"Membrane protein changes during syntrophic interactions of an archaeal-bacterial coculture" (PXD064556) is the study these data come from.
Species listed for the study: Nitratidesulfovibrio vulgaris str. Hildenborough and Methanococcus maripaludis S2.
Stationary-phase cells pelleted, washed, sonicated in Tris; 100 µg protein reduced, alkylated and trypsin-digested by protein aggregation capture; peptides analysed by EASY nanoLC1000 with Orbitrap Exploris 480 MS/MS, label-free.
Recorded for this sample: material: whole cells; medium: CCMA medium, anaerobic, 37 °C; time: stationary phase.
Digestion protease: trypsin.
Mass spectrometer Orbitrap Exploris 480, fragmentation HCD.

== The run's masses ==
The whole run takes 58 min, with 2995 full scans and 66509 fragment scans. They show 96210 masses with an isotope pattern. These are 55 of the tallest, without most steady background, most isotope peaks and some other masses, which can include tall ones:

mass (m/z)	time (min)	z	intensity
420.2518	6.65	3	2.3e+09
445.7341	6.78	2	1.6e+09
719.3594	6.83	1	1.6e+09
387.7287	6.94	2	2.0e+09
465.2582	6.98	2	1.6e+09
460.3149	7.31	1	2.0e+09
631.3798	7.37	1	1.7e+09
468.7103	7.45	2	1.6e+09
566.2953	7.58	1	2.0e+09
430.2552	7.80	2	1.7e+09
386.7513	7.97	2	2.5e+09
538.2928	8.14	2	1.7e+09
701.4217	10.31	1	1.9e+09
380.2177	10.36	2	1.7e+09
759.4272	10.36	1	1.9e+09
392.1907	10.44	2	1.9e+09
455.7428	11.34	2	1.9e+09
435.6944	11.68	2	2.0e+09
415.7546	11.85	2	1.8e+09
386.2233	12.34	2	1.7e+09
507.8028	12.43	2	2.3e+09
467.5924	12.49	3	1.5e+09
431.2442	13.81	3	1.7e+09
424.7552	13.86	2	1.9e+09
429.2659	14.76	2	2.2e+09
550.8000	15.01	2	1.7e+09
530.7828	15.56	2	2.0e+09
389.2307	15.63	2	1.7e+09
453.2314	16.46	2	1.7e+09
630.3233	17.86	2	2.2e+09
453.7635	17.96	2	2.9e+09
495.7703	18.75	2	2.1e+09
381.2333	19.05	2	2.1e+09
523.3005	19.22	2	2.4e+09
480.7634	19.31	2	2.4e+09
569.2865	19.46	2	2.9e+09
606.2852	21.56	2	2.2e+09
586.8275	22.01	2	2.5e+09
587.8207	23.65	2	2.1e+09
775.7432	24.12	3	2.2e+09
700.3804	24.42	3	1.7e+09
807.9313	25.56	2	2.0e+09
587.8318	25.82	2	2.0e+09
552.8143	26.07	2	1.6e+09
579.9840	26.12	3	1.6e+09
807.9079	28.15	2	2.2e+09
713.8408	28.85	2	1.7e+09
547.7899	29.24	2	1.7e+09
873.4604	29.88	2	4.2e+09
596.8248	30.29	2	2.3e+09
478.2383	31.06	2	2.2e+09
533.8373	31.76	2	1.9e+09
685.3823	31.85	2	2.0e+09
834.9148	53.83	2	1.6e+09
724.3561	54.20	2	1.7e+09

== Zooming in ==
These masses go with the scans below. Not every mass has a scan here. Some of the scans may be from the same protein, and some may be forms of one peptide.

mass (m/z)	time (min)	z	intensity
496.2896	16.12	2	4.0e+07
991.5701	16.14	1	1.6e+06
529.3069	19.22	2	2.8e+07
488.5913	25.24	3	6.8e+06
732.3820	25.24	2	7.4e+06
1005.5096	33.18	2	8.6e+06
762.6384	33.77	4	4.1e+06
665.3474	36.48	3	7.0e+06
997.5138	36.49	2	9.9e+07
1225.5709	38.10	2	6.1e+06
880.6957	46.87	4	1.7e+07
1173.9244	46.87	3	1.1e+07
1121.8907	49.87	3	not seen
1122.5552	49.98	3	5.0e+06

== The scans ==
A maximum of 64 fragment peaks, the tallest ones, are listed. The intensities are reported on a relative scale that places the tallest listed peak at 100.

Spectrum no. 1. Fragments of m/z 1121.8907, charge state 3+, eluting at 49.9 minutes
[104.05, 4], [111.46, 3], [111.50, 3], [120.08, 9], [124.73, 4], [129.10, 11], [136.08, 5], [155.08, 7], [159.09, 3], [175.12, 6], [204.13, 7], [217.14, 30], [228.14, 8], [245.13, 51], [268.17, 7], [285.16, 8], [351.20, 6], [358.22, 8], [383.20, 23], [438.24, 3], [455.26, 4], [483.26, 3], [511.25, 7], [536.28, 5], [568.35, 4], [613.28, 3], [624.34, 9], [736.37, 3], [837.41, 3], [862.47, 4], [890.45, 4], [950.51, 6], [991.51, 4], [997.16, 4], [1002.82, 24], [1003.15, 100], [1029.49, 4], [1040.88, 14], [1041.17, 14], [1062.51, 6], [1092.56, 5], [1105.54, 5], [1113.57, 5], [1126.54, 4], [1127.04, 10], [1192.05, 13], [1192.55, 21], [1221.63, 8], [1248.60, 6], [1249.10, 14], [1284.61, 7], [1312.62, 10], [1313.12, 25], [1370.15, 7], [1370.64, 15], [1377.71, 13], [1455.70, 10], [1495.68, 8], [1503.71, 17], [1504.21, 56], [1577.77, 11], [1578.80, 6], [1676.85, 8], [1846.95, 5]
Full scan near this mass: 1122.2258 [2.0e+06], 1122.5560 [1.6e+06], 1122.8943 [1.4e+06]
Marked peaks: 204.13 (y2 +GK), 351.20 (y3 +F), 536.28 (y5 +NA), 736.37 (y7 +AE), 837.41 (y8 +T), 950.51 (y9 +L), 1126.54 (y20++), 1192.05 (y21++ +M), 1248.60 (y22++ +I), 1312.62 (y24++ +GA), 1370.15 (y25++ +D), 1503.71 (y28++ +PGL), 1002.82 (y28+++), 245.13 (b2 +ML), 358.22 (b3 +I), 455.26 (b4 +P), 129.10 (y1-H2O), 217.14 (a2), 268.17 (int IPG), 383.20 (int PGLD), 511.25 (int PGLDGA), 104.05 (imm. M), 120.08 (imm. F), 1127.04 (y20++ isotope), 1192.55 (y21++ isotope), 1249.10 (y22++ isotope), 1313.12 (y24++ isotope), 1370.64 (y25++ isotope), 1504.21 (y28++ isotope)
Candidate: MLIPGLDGAIMEMNVGEERELDLTAENAFGK 0.90
Protein: peptidylprolyl isomerase (slyD, Q6LZQ2, Methanococcus maripaludis)
Looks chimeric with: NLGIGIVAEGVETEAQLDFLR [z=2] - 175.12 (y1), 228.14 (b2), 285.16 (b3), 568.35 (b6), 1377.71 (y12), 1676.85 (y15)

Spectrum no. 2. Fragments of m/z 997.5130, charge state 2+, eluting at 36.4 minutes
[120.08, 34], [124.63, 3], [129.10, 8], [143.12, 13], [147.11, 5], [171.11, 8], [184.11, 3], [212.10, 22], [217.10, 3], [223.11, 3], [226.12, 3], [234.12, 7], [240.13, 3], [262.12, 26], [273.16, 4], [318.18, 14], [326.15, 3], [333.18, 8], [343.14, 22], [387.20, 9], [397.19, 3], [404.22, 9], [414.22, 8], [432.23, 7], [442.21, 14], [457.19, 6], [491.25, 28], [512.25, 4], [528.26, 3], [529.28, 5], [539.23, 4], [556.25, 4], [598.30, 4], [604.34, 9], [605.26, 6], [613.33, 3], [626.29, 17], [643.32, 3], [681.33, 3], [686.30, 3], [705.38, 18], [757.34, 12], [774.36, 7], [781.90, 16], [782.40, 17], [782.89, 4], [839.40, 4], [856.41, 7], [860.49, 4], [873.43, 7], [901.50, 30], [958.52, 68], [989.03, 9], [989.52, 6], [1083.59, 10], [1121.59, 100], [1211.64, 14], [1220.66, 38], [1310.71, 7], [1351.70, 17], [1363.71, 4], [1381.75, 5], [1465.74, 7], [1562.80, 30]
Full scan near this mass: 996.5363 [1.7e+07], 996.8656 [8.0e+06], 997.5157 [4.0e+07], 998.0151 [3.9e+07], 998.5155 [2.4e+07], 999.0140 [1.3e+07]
Marked peaks: 147.11 (y1 +K), 333.18 (y3 +GE), 404.22 (y4 +A), 491.25 (y5 +S), 705.38 (y7 +TI), 901.50 (y9 +PV), 958.52 (y10 +G), 1121.59 (y11 +Y), 1220.66 (y12 +V), 1351.70 (y13 +M), 1465.74 (y14 +N), 1562.80 (y15 +P), 781.90 (y15++), 171.11 (b2 +GI), 318.18 (b3 +F), 432.23 (b4 +N), 529.28 (b5 +P), 643.32 (b6 +N), 774.36 (b7 +M), 873.43 (b8 +V), 129.10 (y1-H2O), 414.22 (b4-H2O), 512.25 (b5-NH3), 626.29 (b6-NH3), 757.34 (b7-NH3), 856.41 (b8-NH3), 143.12 (a2), 184.11 (int NP-CO), 212.10 (int NP), 234.12 (int FN-CO), 262.12 (int FN), 326.15 (int NPN), 343.14 (int PNM), 442.21 (int PNMV), 457.19 (int NPNM), 120.08 (imm. F), 782.40 (y15++ isotope)
Candidate: GIFNPNMVYGPVTISAGEK 0.99
Protein: peptidylprolyl isomerase (slyD, Q6LZQ2, Methanococcus maripaludis)
Looks chimeric with: QFPQLAVGAPVEIDGGQLR [z=2] - 1083.59 (y10), 1211.64 (y12), 1310.71 (y13), 1381.75 (y14)

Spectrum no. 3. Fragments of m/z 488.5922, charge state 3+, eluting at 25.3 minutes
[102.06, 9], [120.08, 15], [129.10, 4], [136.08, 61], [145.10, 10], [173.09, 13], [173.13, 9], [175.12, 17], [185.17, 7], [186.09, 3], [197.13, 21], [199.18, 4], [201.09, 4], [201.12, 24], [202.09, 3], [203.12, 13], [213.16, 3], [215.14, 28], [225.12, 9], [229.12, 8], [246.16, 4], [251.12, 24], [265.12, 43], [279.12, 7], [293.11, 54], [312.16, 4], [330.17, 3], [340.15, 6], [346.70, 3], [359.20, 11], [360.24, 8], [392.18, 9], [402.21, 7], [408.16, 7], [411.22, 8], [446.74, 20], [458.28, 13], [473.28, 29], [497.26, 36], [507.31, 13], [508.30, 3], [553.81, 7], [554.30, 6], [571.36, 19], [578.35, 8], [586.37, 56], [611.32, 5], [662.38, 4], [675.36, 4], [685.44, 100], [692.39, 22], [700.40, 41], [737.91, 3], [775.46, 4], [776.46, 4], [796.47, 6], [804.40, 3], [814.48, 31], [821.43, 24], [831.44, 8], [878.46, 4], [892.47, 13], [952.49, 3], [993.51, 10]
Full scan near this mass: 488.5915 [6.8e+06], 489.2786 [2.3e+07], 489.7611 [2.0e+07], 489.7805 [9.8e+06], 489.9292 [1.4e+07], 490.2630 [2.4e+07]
Marked peaks: 175.12 (y1 +R), 360.24 (y3 +GK), 507.31 (y4 +F), 578.35 (y5 +A), 692.39 (y6 +N), 346.70 (y6++), 821.43 (y7 +E), 411.22 (y7++), 892.47 (y8 +A), 446.74 (y8++), 993.51 (y9 +T), 497.26 (y9++), 553.81 (y10++ +L), 611.32 (y11++ +D), 675.36 (y6-NH3), 804.40 (y7-NH3), 402.21 (y7-H2O++), 225.12 (b2-H2O), 340.15 (b3-H2O), 102.06 (a1), 215.14 (a2), 330.17 (a3), 120.08 (imm. F)
Candidate: ELDLTAENAFGKR 0.99
Protein: peptidylprolyl isomerase (slyD, Q6LZQ2, Methanococcus maripaludis)
Looks chimeric with: YEVINLAR [z=2] - 246.16 (y2), 293.11 (b2), 392.18 (b3), 473.28 (y4), 586.37 (y5), 685.44 (y6), 814.48 (y7)

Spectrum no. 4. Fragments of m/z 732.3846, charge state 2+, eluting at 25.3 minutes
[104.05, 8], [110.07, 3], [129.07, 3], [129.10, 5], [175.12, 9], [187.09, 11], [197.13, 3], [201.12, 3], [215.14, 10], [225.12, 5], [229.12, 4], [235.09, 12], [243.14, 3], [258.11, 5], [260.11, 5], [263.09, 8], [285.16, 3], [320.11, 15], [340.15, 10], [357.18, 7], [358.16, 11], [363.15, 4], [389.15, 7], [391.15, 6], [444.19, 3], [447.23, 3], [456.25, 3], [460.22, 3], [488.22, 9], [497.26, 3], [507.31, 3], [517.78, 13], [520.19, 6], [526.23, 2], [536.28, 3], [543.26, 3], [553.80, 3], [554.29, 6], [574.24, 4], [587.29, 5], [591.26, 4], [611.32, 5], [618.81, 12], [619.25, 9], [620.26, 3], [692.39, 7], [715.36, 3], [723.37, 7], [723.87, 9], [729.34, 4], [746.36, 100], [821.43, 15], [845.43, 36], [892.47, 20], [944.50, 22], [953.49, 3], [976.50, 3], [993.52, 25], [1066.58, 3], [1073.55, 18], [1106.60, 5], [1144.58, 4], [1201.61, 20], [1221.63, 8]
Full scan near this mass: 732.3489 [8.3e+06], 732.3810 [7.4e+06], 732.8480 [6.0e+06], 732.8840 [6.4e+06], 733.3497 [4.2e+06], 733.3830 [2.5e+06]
The same neutral mass as scan 3, in a different charge state and at about the same time. Shared peaks include scan 3's y4, y6, y7, y8, y9, y9++, y10++ and y11++.
Marked peaks: 175.12 (y1 +R), 507.31 (y4 +FGK), 692.39 (y6 +NA), 821.43 (y7 +E), 892.47 (y8 +A), 993.52 (y9 +T), 497.26 (y9++), 1106.60 (y10 +L), 553.80 (y10++), 1221.63 (y11 +D), 611.32 (y11++), 243.14 (b2 +EL), 358.16 (b3 +D), 225.12 (b2-H2O), 340.15 (b3-H2O), 215.14 (a2), 723.37 (precursor-H2O++), 723.87 (precursor-NH3++)
Candidate: ELDLTAENAFGKR 0.99
Protein: peptidylprolyl isomerase (slyD, Q6LZQ2, Methanococcus maripaludis)
Looks chimeric with: MMGAEVVPAMSGQR [z=2] - 263.09 (b2), 320.11 (b3), 391.15 (b4), 447.23 (y4), 520.19 (b5), 746.36 (y7), 845.43 (y8), 944.50 (y9), 1073.55 (y10), 1144.58 (y11), 1201.61 (y12)

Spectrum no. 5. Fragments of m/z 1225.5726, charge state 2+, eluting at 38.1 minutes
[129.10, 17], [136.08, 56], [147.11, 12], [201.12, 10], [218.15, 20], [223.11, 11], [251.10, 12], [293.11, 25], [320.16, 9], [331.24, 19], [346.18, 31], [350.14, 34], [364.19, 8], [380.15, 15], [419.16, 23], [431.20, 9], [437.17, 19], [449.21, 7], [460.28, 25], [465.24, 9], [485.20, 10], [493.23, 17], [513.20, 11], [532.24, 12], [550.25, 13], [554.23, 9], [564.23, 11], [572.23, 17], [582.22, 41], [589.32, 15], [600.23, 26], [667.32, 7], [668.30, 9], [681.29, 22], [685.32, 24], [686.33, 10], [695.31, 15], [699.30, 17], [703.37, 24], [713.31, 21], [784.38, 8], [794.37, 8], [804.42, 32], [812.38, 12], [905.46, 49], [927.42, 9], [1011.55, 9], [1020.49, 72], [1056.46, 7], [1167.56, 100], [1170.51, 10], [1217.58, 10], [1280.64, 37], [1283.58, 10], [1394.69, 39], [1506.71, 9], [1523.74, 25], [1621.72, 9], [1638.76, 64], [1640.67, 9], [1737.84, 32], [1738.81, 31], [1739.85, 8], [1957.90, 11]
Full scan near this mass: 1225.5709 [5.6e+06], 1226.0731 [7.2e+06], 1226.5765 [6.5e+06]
Marked peaks: 147.11 (y1 +K), 218.15 (y2 +A), 331.24 (y3 +L), 460.28 (y4 +E), 589.32 (y5 +E), 703.37 (y6 +N), 804.42 (y7 +T), 905.46 (y8 +T), 1020.49 (y9 +D), 1167.56 (y10 +F), 1280.64 (y11 +L), 1394.69 (y12 +N), 1523.74 (y13 +E), 1638.76 (y14 +D), 1737.84 (y15 +V), 1957.90 (y17 +GY), 201.12 (b2 +IS), 364.19 (b3 +Y), 493.23 (b4 +E), 550.25 (b5 +G), 713.31 (b6 +Y), 812.38 (b7 +V), 927.42 (b8 +D), 1056.46 (b9 +E), 1170.51 (b10 +N), 1283.58 (b11 +L), 129.10 (y1-H2O), 686.33 (y6-NH3), 1506.71 (y13-NH3), 1621.72 (y14-NH3), 346.18 (b3-H2O), 532.24 (b5-H2O), 695.31 (b6-H2O), 794.37 (b7-H2O), 465.24 (a4), 685.32 (a6), 223.11 (int SY-CO), 251.10 (int SY), 293.11 (int YE), 320.16 (int GYV), 350.14 (int YEG), 380.15 (int SYE), 437.17 (int SYEG), 449.21 (int EGYV), 513.20 (int YEGY), 136.08 (imm. Y)
Candidate: ISYEGYVDENLFDTTNEELAK 0.99
Protein: peptidylprolyl isomerase (slyD, Q6LZQ2, Methanococcus maripaludis)

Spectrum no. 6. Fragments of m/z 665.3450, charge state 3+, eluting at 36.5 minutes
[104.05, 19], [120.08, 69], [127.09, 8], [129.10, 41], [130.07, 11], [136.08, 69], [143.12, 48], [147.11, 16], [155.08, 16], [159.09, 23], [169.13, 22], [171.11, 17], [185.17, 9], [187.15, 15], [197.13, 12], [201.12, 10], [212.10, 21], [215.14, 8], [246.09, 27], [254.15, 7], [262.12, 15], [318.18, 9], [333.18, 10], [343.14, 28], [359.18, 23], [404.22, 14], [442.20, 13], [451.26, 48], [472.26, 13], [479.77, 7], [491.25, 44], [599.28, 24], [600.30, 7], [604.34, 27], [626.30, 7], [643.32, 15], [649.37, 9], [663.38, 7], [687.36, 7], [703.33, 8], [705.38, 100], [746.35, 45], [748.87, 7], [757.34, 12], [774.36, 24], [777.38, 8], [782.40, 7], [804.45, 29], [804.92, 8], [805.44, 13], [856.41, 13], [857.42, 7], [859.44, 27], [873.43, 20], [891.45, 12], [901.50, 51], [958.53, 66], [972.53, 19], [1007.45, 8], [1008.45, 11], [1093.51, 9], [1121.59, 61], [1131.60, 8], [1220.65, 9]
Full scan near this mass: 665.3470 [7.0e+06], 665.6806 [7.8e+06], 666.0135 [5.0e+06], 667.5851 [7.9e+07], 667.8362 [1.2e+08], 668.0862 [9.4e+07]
Same neutral mass as scan 2, in a different charge state and at about the same time. Recurring here: scan 2's y3, y4, y5, y7, y9, y10, y11 and y12.
Marked peaks: 147.11 (y1 +K), 333.18 (y3 +GE), 404.22 (y4 +A), 491.25 (y5 +S), 705.38 (y7 +TI), 804.45 (y8 +V), 901.50 (y9 +P), 451.26 (y9++), 958.53 (y10 +G), 479.77 (y10++), 1121.59 (y11 +Y), 1220.65 (y12 +V), 171.11 (b2 +GI), 318.18 (b3 +F), 643.32 (b6 +NPN), 774.36 (b7 +M), 873.43 (b8 +V), 1093.51 (b10 +YG), 129.10 (y1-H2O), 687.36 (y7-H2O), 626.30 (b6-NH3), 757.34 (b7-NH3), 856.41 (b8-NH3), 143.12 (a2), 127.09 (int GP-CO), 155.08 (int GP), 169.13 (int PV-CO), 187.15 (int TI-CO), 197.13 (int PV), 201.12 (int VT), 212.10 (int NP), 215.14 (int TI), 246.09 (int NM), 254.15 (int GPV), 262.12 (int FN), 343.14 (int PNM), 359.18 (int FNP), 472.26 (int IFNP), 104.05 (imm. M), 120.08 (imm. F), 136.08 (imm. Y)
Candidate: GIFNPNMVYGPVTISAGEK 0.99
Protein: peptidylprolyl isomerase (slyD, Q6LZQ2, Methanococcus maripaludis)

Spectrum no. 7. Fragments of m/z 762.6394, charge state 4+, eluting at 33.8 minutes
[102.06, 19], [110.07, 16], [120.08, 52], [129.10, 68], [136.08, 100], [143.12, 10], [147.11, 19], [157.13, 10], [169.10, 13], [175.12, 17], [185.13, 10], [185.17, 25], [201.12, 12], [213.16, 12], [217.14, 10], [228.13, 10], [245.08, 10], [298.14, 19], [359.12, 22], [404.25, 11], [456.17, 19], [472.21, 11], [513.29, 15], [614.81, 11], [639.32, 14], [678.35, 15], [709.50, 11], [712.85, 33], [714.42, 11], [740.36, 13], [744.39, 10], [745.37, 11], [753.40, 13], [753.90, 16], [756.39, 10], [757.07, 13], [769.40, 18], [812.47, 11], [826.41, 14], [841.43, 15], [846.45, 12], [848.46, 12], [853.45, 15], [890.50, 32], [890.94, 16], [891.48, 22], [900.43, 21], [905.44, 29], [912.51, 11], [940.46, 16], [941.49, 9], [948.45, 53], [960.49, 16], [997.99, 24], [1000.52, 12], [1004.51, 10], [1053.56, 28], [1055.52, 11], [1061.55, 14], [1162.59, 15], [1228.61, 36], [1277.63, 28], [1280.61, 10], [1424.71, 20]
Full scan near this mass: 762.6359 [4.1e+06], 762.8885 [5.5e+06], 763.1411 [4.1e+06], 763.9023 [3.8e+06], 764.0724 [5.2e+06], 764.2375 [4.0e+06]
Marked peaks: 147.11 (y1 +K), 404.25 (y3 +KE), 846.45 (y7), 960.49 (y8 +N), 1061.55 (y9 +T), 1162.59 (y10 +T), 1277.63 (y11 +D), 639.32 (y11++), 1424.71 (y12 +F), 712.85 (y12++), 769.40 (y13++ +L), 826.41 (y14++ +N), 890.94 (y15++ +E), 948.45 (y16++ +D), 997.99 (y17++ +V), 213.16 (b2 +LV), 890.50 (b8), 1053.56 (b9 +Y), 129.10 (y1-H2O), 185.17 (a2), 157.13 (int LA-CO), 185.13 (int LA), 201.12 (int IS), 228.13 (int NL), 245.08 (int DE), 359.12 (int DEN), 472.21 (int DENL), 102.06 (imm. E), 120.08 (imm. F), 136.08 (imm. Y)
Candidate: LVKISYEGYVDENLFDTTNEELAKEK 0.99
Protein: peptidylprolyl isomerase (slyD, Q6LZQ2, Methanococcus maripaludis)

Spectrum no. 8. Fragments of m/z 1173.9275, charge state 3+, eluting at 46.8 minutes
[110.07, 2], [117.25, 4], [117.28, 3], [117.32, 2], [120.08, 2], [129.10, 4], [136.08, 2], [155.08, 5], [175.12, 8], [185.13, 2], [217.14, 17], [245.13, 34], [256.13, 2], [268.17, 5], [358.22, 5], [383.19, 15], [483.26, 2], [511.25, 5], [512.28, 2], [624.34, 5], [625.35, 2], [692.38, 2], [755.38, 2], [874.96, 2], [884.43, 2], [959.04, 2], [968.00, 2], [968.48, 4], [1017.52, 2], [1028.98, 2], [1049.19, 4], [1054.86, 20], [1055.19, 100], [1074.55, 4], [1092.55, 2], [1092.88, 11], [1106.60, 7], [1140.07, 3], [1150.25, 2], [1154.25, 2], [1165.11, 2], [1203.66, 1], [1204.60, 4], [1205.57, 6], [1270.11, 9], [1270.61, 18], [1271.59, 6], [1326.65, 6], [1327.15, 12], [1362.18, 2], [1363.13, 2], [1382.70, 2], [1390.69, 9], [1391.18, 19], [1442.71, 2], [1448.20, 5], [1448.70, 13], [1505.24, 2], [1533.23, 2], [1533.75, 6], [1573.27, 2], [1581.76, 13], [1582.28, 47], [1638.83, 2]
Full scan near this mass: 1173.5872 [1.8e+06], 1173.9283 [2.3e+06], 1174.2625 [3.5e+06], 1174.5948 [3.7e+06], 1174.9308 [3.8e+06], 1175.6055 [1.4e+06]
Against scan 1, the neutral mass is about 156.11 Da heavier. The peaks in common include scan 1's b2 and b3. Moved by the same mass, divided by the ion's charge: that scan's y5 to 692.38 (y6 here), y9 to 1106.60 (y10 here), y20++ to 1204.60 (y21++ here), y21++ to 1270.11 (y22++ here), y22++ to 1326.65 (y23++ here).
Marked peaks: 175.12 (y1 +R), 692.38 (y6), 1106.60 (y10), 874.96 (y15++), 968.00 (y17++ +GE), 1017.52 (y18++ +V), 1074.55 (y19++ +N), 1140.07 (y20++ +M), 1204.60 (y21++ +E), 1270.11 (y22++ +M), 1326.65 (y23++ +I), 1362.18 (y24++ +A), 1390.69 (y25++ +G), 1448.20 (y26++ +D), 1533.23 (y28++ +GL), 1581.76 (y29++ +P), 1092.55 (y30+++ +I), 245.13 (b2 +ML), 358.22 (b3 +I), 512.28 (b5 +PG), 1028.98 (b19++), 1573.27 (y29-NH3++), 217.14 (a2), 268.17 (int IPG), 383.19 (int PGLD), 511.25 (int PGLDGA), 120.08 (imm. F), 1270.61 (y22++ isotope), 1327.15 (y23++ isotope), 1391.18 (y25++ isotope), 1448.70 (y26++ isotope), 1582.28 (y29++ isotope)
Candidate: MLIPGLDGAIMEMNVGEERELDLTAENAFGKR 0.99
Protein: peptidylprolyl isomerase (slyD, Q6LZQ2, Methanococcus maripaludis)

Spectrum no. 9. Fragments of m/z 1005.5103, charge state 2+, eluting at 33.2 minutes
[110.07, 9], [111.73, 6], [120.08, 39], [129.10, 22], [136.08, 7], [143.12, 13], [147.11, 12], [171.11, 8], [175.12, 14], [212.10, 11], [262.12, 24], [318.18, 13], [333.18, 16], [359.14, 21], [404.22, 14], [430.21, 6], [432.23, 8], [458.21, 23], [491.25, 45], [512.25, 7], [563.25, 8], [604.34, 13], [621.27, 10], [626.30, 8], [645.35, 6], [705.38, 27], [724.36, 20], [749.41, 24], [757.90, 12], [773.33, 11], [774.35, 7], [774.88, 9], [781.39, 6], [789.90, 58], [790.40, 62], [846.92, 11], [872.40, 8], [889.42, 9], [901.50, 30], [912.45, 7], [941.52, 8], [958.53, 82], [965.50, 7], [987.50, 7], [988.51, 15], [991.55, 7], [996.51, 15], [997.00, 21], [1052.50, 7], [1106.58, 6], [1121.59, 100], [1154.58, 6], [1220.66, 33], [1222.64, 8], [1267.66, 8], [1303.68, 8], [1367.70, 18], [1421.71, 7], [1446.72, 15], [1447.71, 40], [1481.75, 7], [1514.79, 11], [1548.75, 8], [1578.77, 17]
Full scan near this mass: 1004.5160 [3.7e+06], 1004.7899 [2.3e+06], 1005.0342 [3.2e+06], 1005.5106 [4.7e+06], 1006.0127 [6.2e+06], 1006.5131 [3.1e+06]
Relative to scan 6, the neutral mass is about 15.99 Da heavier. The peaks in common include that scan's y3, y4, y5, y7, y9, y10, y11 and y12. Moved by the same mass: scan 6's b8 to 889.42.
Marked peaks: 147.11 (y1 +K), 333.18 (y3 +GE), 404.22 (y4 +A), 491.25 (y5 +S), 604.34 (y6 +I), 705.38 (y7 +T), 901.50 (y9 +PV), 958.53 (y10 +G), 1121.59 (y11 +Y), 1220.66 (y12 +V), 1367.70 (y13 +M[+15.9949]), 1481.75 (y14 +N), 1578.77 (y15 +P), 789.90 (y15++), 846.92 (y16++ +N), 171.11 (b2 +GI), 318.18 (b3 +F), 432.23 (b4 +N), 889.42 (b8), 1052.50 (b9 +Y), 129.10 (y1-H2O), 1514.79 (y15-CH4SO), 757.90 (y15-CH4SO++), 781.39 (y15-NH3++), 512.25 (b5-NH3), 626.30 (b6-NH3), 773.33 (b7-NH3), 872.40 (b8-NH3), 143.12 (a2), 996.51 (precursor-H2O++), 997.00 (precursor-NH3++), 212.10 (int NP), 262.12 (int FN), 359.14 (int PNM[+15.9949]), 458.21 (int PNM[+15.9949]V), 621.27 (int PNM[+15.9949]VY), 120.08 (imm. F), 136.08 (imm. Y), 790.40 (y15++ isotope)
Candidate: GIFNPNM[+15.9949]VYGPVTISAGEK 0.99
Protein: peptidylprolyl isomerase (slyD, Q6LZQ2, Methanococcus maripaludis)

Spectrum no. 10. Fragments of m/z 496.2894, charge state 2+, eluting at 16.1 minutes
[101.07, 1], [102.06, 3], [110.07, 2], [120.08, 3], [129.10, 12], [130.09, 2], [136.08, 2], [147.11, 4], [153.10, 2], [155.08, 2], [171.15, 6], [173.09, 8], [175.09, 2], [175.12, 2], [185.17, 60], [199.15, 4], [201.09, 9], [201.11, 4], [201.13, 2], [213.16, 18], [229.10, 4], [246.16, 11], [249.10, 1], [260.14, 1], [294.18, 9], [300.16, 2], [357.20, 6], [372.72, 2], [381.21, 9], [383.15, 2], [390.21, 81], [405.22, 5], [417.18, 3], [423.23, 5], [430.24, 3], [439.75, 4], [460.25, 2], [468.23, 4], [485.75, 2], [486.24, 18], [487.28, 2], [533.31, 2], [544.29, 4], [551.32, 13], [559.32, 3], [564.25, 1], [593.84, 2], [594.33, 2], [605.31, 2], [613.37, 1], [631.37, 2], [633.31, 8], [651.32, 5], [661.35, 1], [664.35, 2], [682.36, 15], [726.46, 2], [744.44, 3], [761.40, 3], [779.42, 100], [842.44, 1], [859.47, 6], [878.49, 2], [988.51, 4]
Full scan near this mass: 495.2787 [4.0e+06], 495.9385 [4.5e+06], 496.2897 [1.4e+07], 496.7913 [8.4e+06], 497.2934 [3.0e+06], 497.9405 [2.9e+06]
Marked peaks: 147.11 (y1 +K), 294.18 (y2 +F), 423.23 (y3 +E), 551.32 (y4 +K), 682.36 (y5 +M), 779.42 (y6 +P), 390.21 (y6++), 878.49 (y7 +V), 439.75 (y7++), 213.16 (b2 +IV), 129.10 (y1-H2O), 130.09 (y1-NH3), 405.22 (y3-H2O), 533.31 (y4-H2O), 664.35 (y5-H2O), 761.40 (y6-H2O), 381.21 (y6-H2O++), 185.17 (a2), 487.28 (precursor-H2O++), 260.14 (int MK), 357.20 (int PMK), 486.24 (int PMKE), 633.31 (int PMKEF), 102.06 (imm. E), 120.08 (imm. F)
Candidate: IVPMKEFK 0.99
Protein: peptidylprolyl isomerase (slyD, Q6LZQ2, Methanococcus maripaludis)

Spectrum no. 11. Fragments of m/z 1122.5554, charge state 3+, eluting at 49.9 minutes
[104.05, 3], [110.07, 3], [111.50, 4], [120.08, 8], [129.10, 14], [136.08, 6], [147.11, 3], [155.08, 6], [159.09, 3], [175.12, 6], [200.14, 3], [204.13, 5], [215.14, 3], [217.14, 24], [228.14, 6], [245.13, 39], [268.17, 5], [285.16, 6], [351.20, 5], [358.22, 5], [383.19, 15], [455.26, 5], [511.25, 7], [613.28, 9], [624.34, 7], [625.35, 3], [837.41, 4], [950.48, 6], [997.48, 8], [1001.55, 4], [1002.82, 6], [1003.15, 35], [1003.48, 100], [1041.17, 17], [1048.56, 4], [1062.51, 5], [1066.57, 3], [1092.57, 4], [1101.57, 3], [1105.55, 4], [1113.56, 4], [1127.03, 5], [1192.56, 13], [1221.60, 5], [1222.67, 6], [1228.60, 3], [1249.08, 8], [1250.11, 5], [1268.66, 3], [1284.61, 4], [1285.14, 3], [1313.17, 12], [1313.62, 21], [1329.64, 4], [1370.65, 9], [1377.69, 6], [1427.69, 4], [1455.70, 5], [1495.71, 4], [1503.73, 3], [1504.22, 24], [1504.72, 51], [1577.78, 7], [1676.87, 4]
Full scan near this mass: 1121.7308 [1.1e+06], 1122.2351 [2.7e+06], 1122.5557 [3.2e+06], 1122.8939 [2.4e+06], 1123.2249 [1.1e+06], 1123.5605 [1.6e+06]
Marked peaks: 147.11 (y1 +K), 204.13 (y2 +G), 351.20 (y3 +F), 1313.62 (y24++), 1504.72 (y28++), 1041.17 (y29+++ +I), 245.13 (b2 +ML), 358.22 (b3 +I), 129.10 (y1-H2O), 1495.71 (y28-H2O++), 1370.65 (b13-H2O), 217.14 (a2), 268.17 (int IPG), 383.19 (int PGLD), 511.25 (int PGLDGA), 104.05 (imm. M), 120.08 (imm. F)
Candidate: MLIPGLDGAIM[+15.9949]EMNVGEERELDLSAENAFGK 0.35; MLIPGLDGAIMEM[+15.9949]NVGEERELDLSAENAFGK 0.25
Protein: a variant or close relative of peptidylprolyl isomerase (slyD, Q6LZQ2, Methanococcus maripaludis), if the peptide is right
Looks chimeric with: NLGIGIVAEGVETEAQLDFLR [z=2] - 175.12 (y1), 228.14 (b2), 285.16 (b3), 455.26 (b5), 1092.57 (y9), 1577.78 (y14)

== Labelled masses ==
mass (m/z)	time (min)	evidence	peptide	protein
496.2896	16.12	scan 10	IVPMKEFK	slyD
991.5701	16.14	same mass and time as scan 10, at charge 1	IVPMKEFK	slyD
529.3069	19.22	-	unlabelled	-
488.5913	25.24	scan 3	ELDLTAENAFGKR	slyD
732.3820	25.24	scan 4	ELDLTAENAFGKR	slyD
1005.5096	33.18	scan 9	GIFNPNM[+15.9949]VYGPVTISAGEK	slyD
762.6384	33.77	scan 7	LVKISYEGYVDENLFDTTNEELAKEK	slyD
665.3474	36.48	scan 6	GIFNPNMVYGPVTISAGEK	slyD
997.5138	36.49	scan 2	GIFNPNMVYGPVTISAGEK	slyD
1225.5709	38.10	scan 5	ISYEGYVDENLFDTTNEELAK	slyD
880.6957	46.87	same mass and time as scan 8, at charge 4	MLIPGLDGAIMEMNVGEERELDLTAENAFGKR	slyD
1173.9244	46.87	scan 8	MLIPGLDGAIMEMNVGEERELDLTAENAFGKR	slyD
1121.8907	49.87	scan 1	MLIPGLDGAIMEMNVGEERELDLTAENAFGK	slyD
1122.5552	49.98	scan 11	MLIPGLDGAIM[+15.9949]EMNVGEERELDLSAENAFGK (only a guess)	a variant or close relative of slyD, if the peptide is right

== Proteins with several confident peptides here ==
- Scans 1, 2, 3, 4, 5, 6, 7, 8, 9 and 10: 7 peptides of peptidylprolyl isomerase (slyD, Q6LZQ2, Methanococcus maripaludis). These scans cover residues 6-82 and 89-96 of its 228 residues. Scan 11 may belong here too.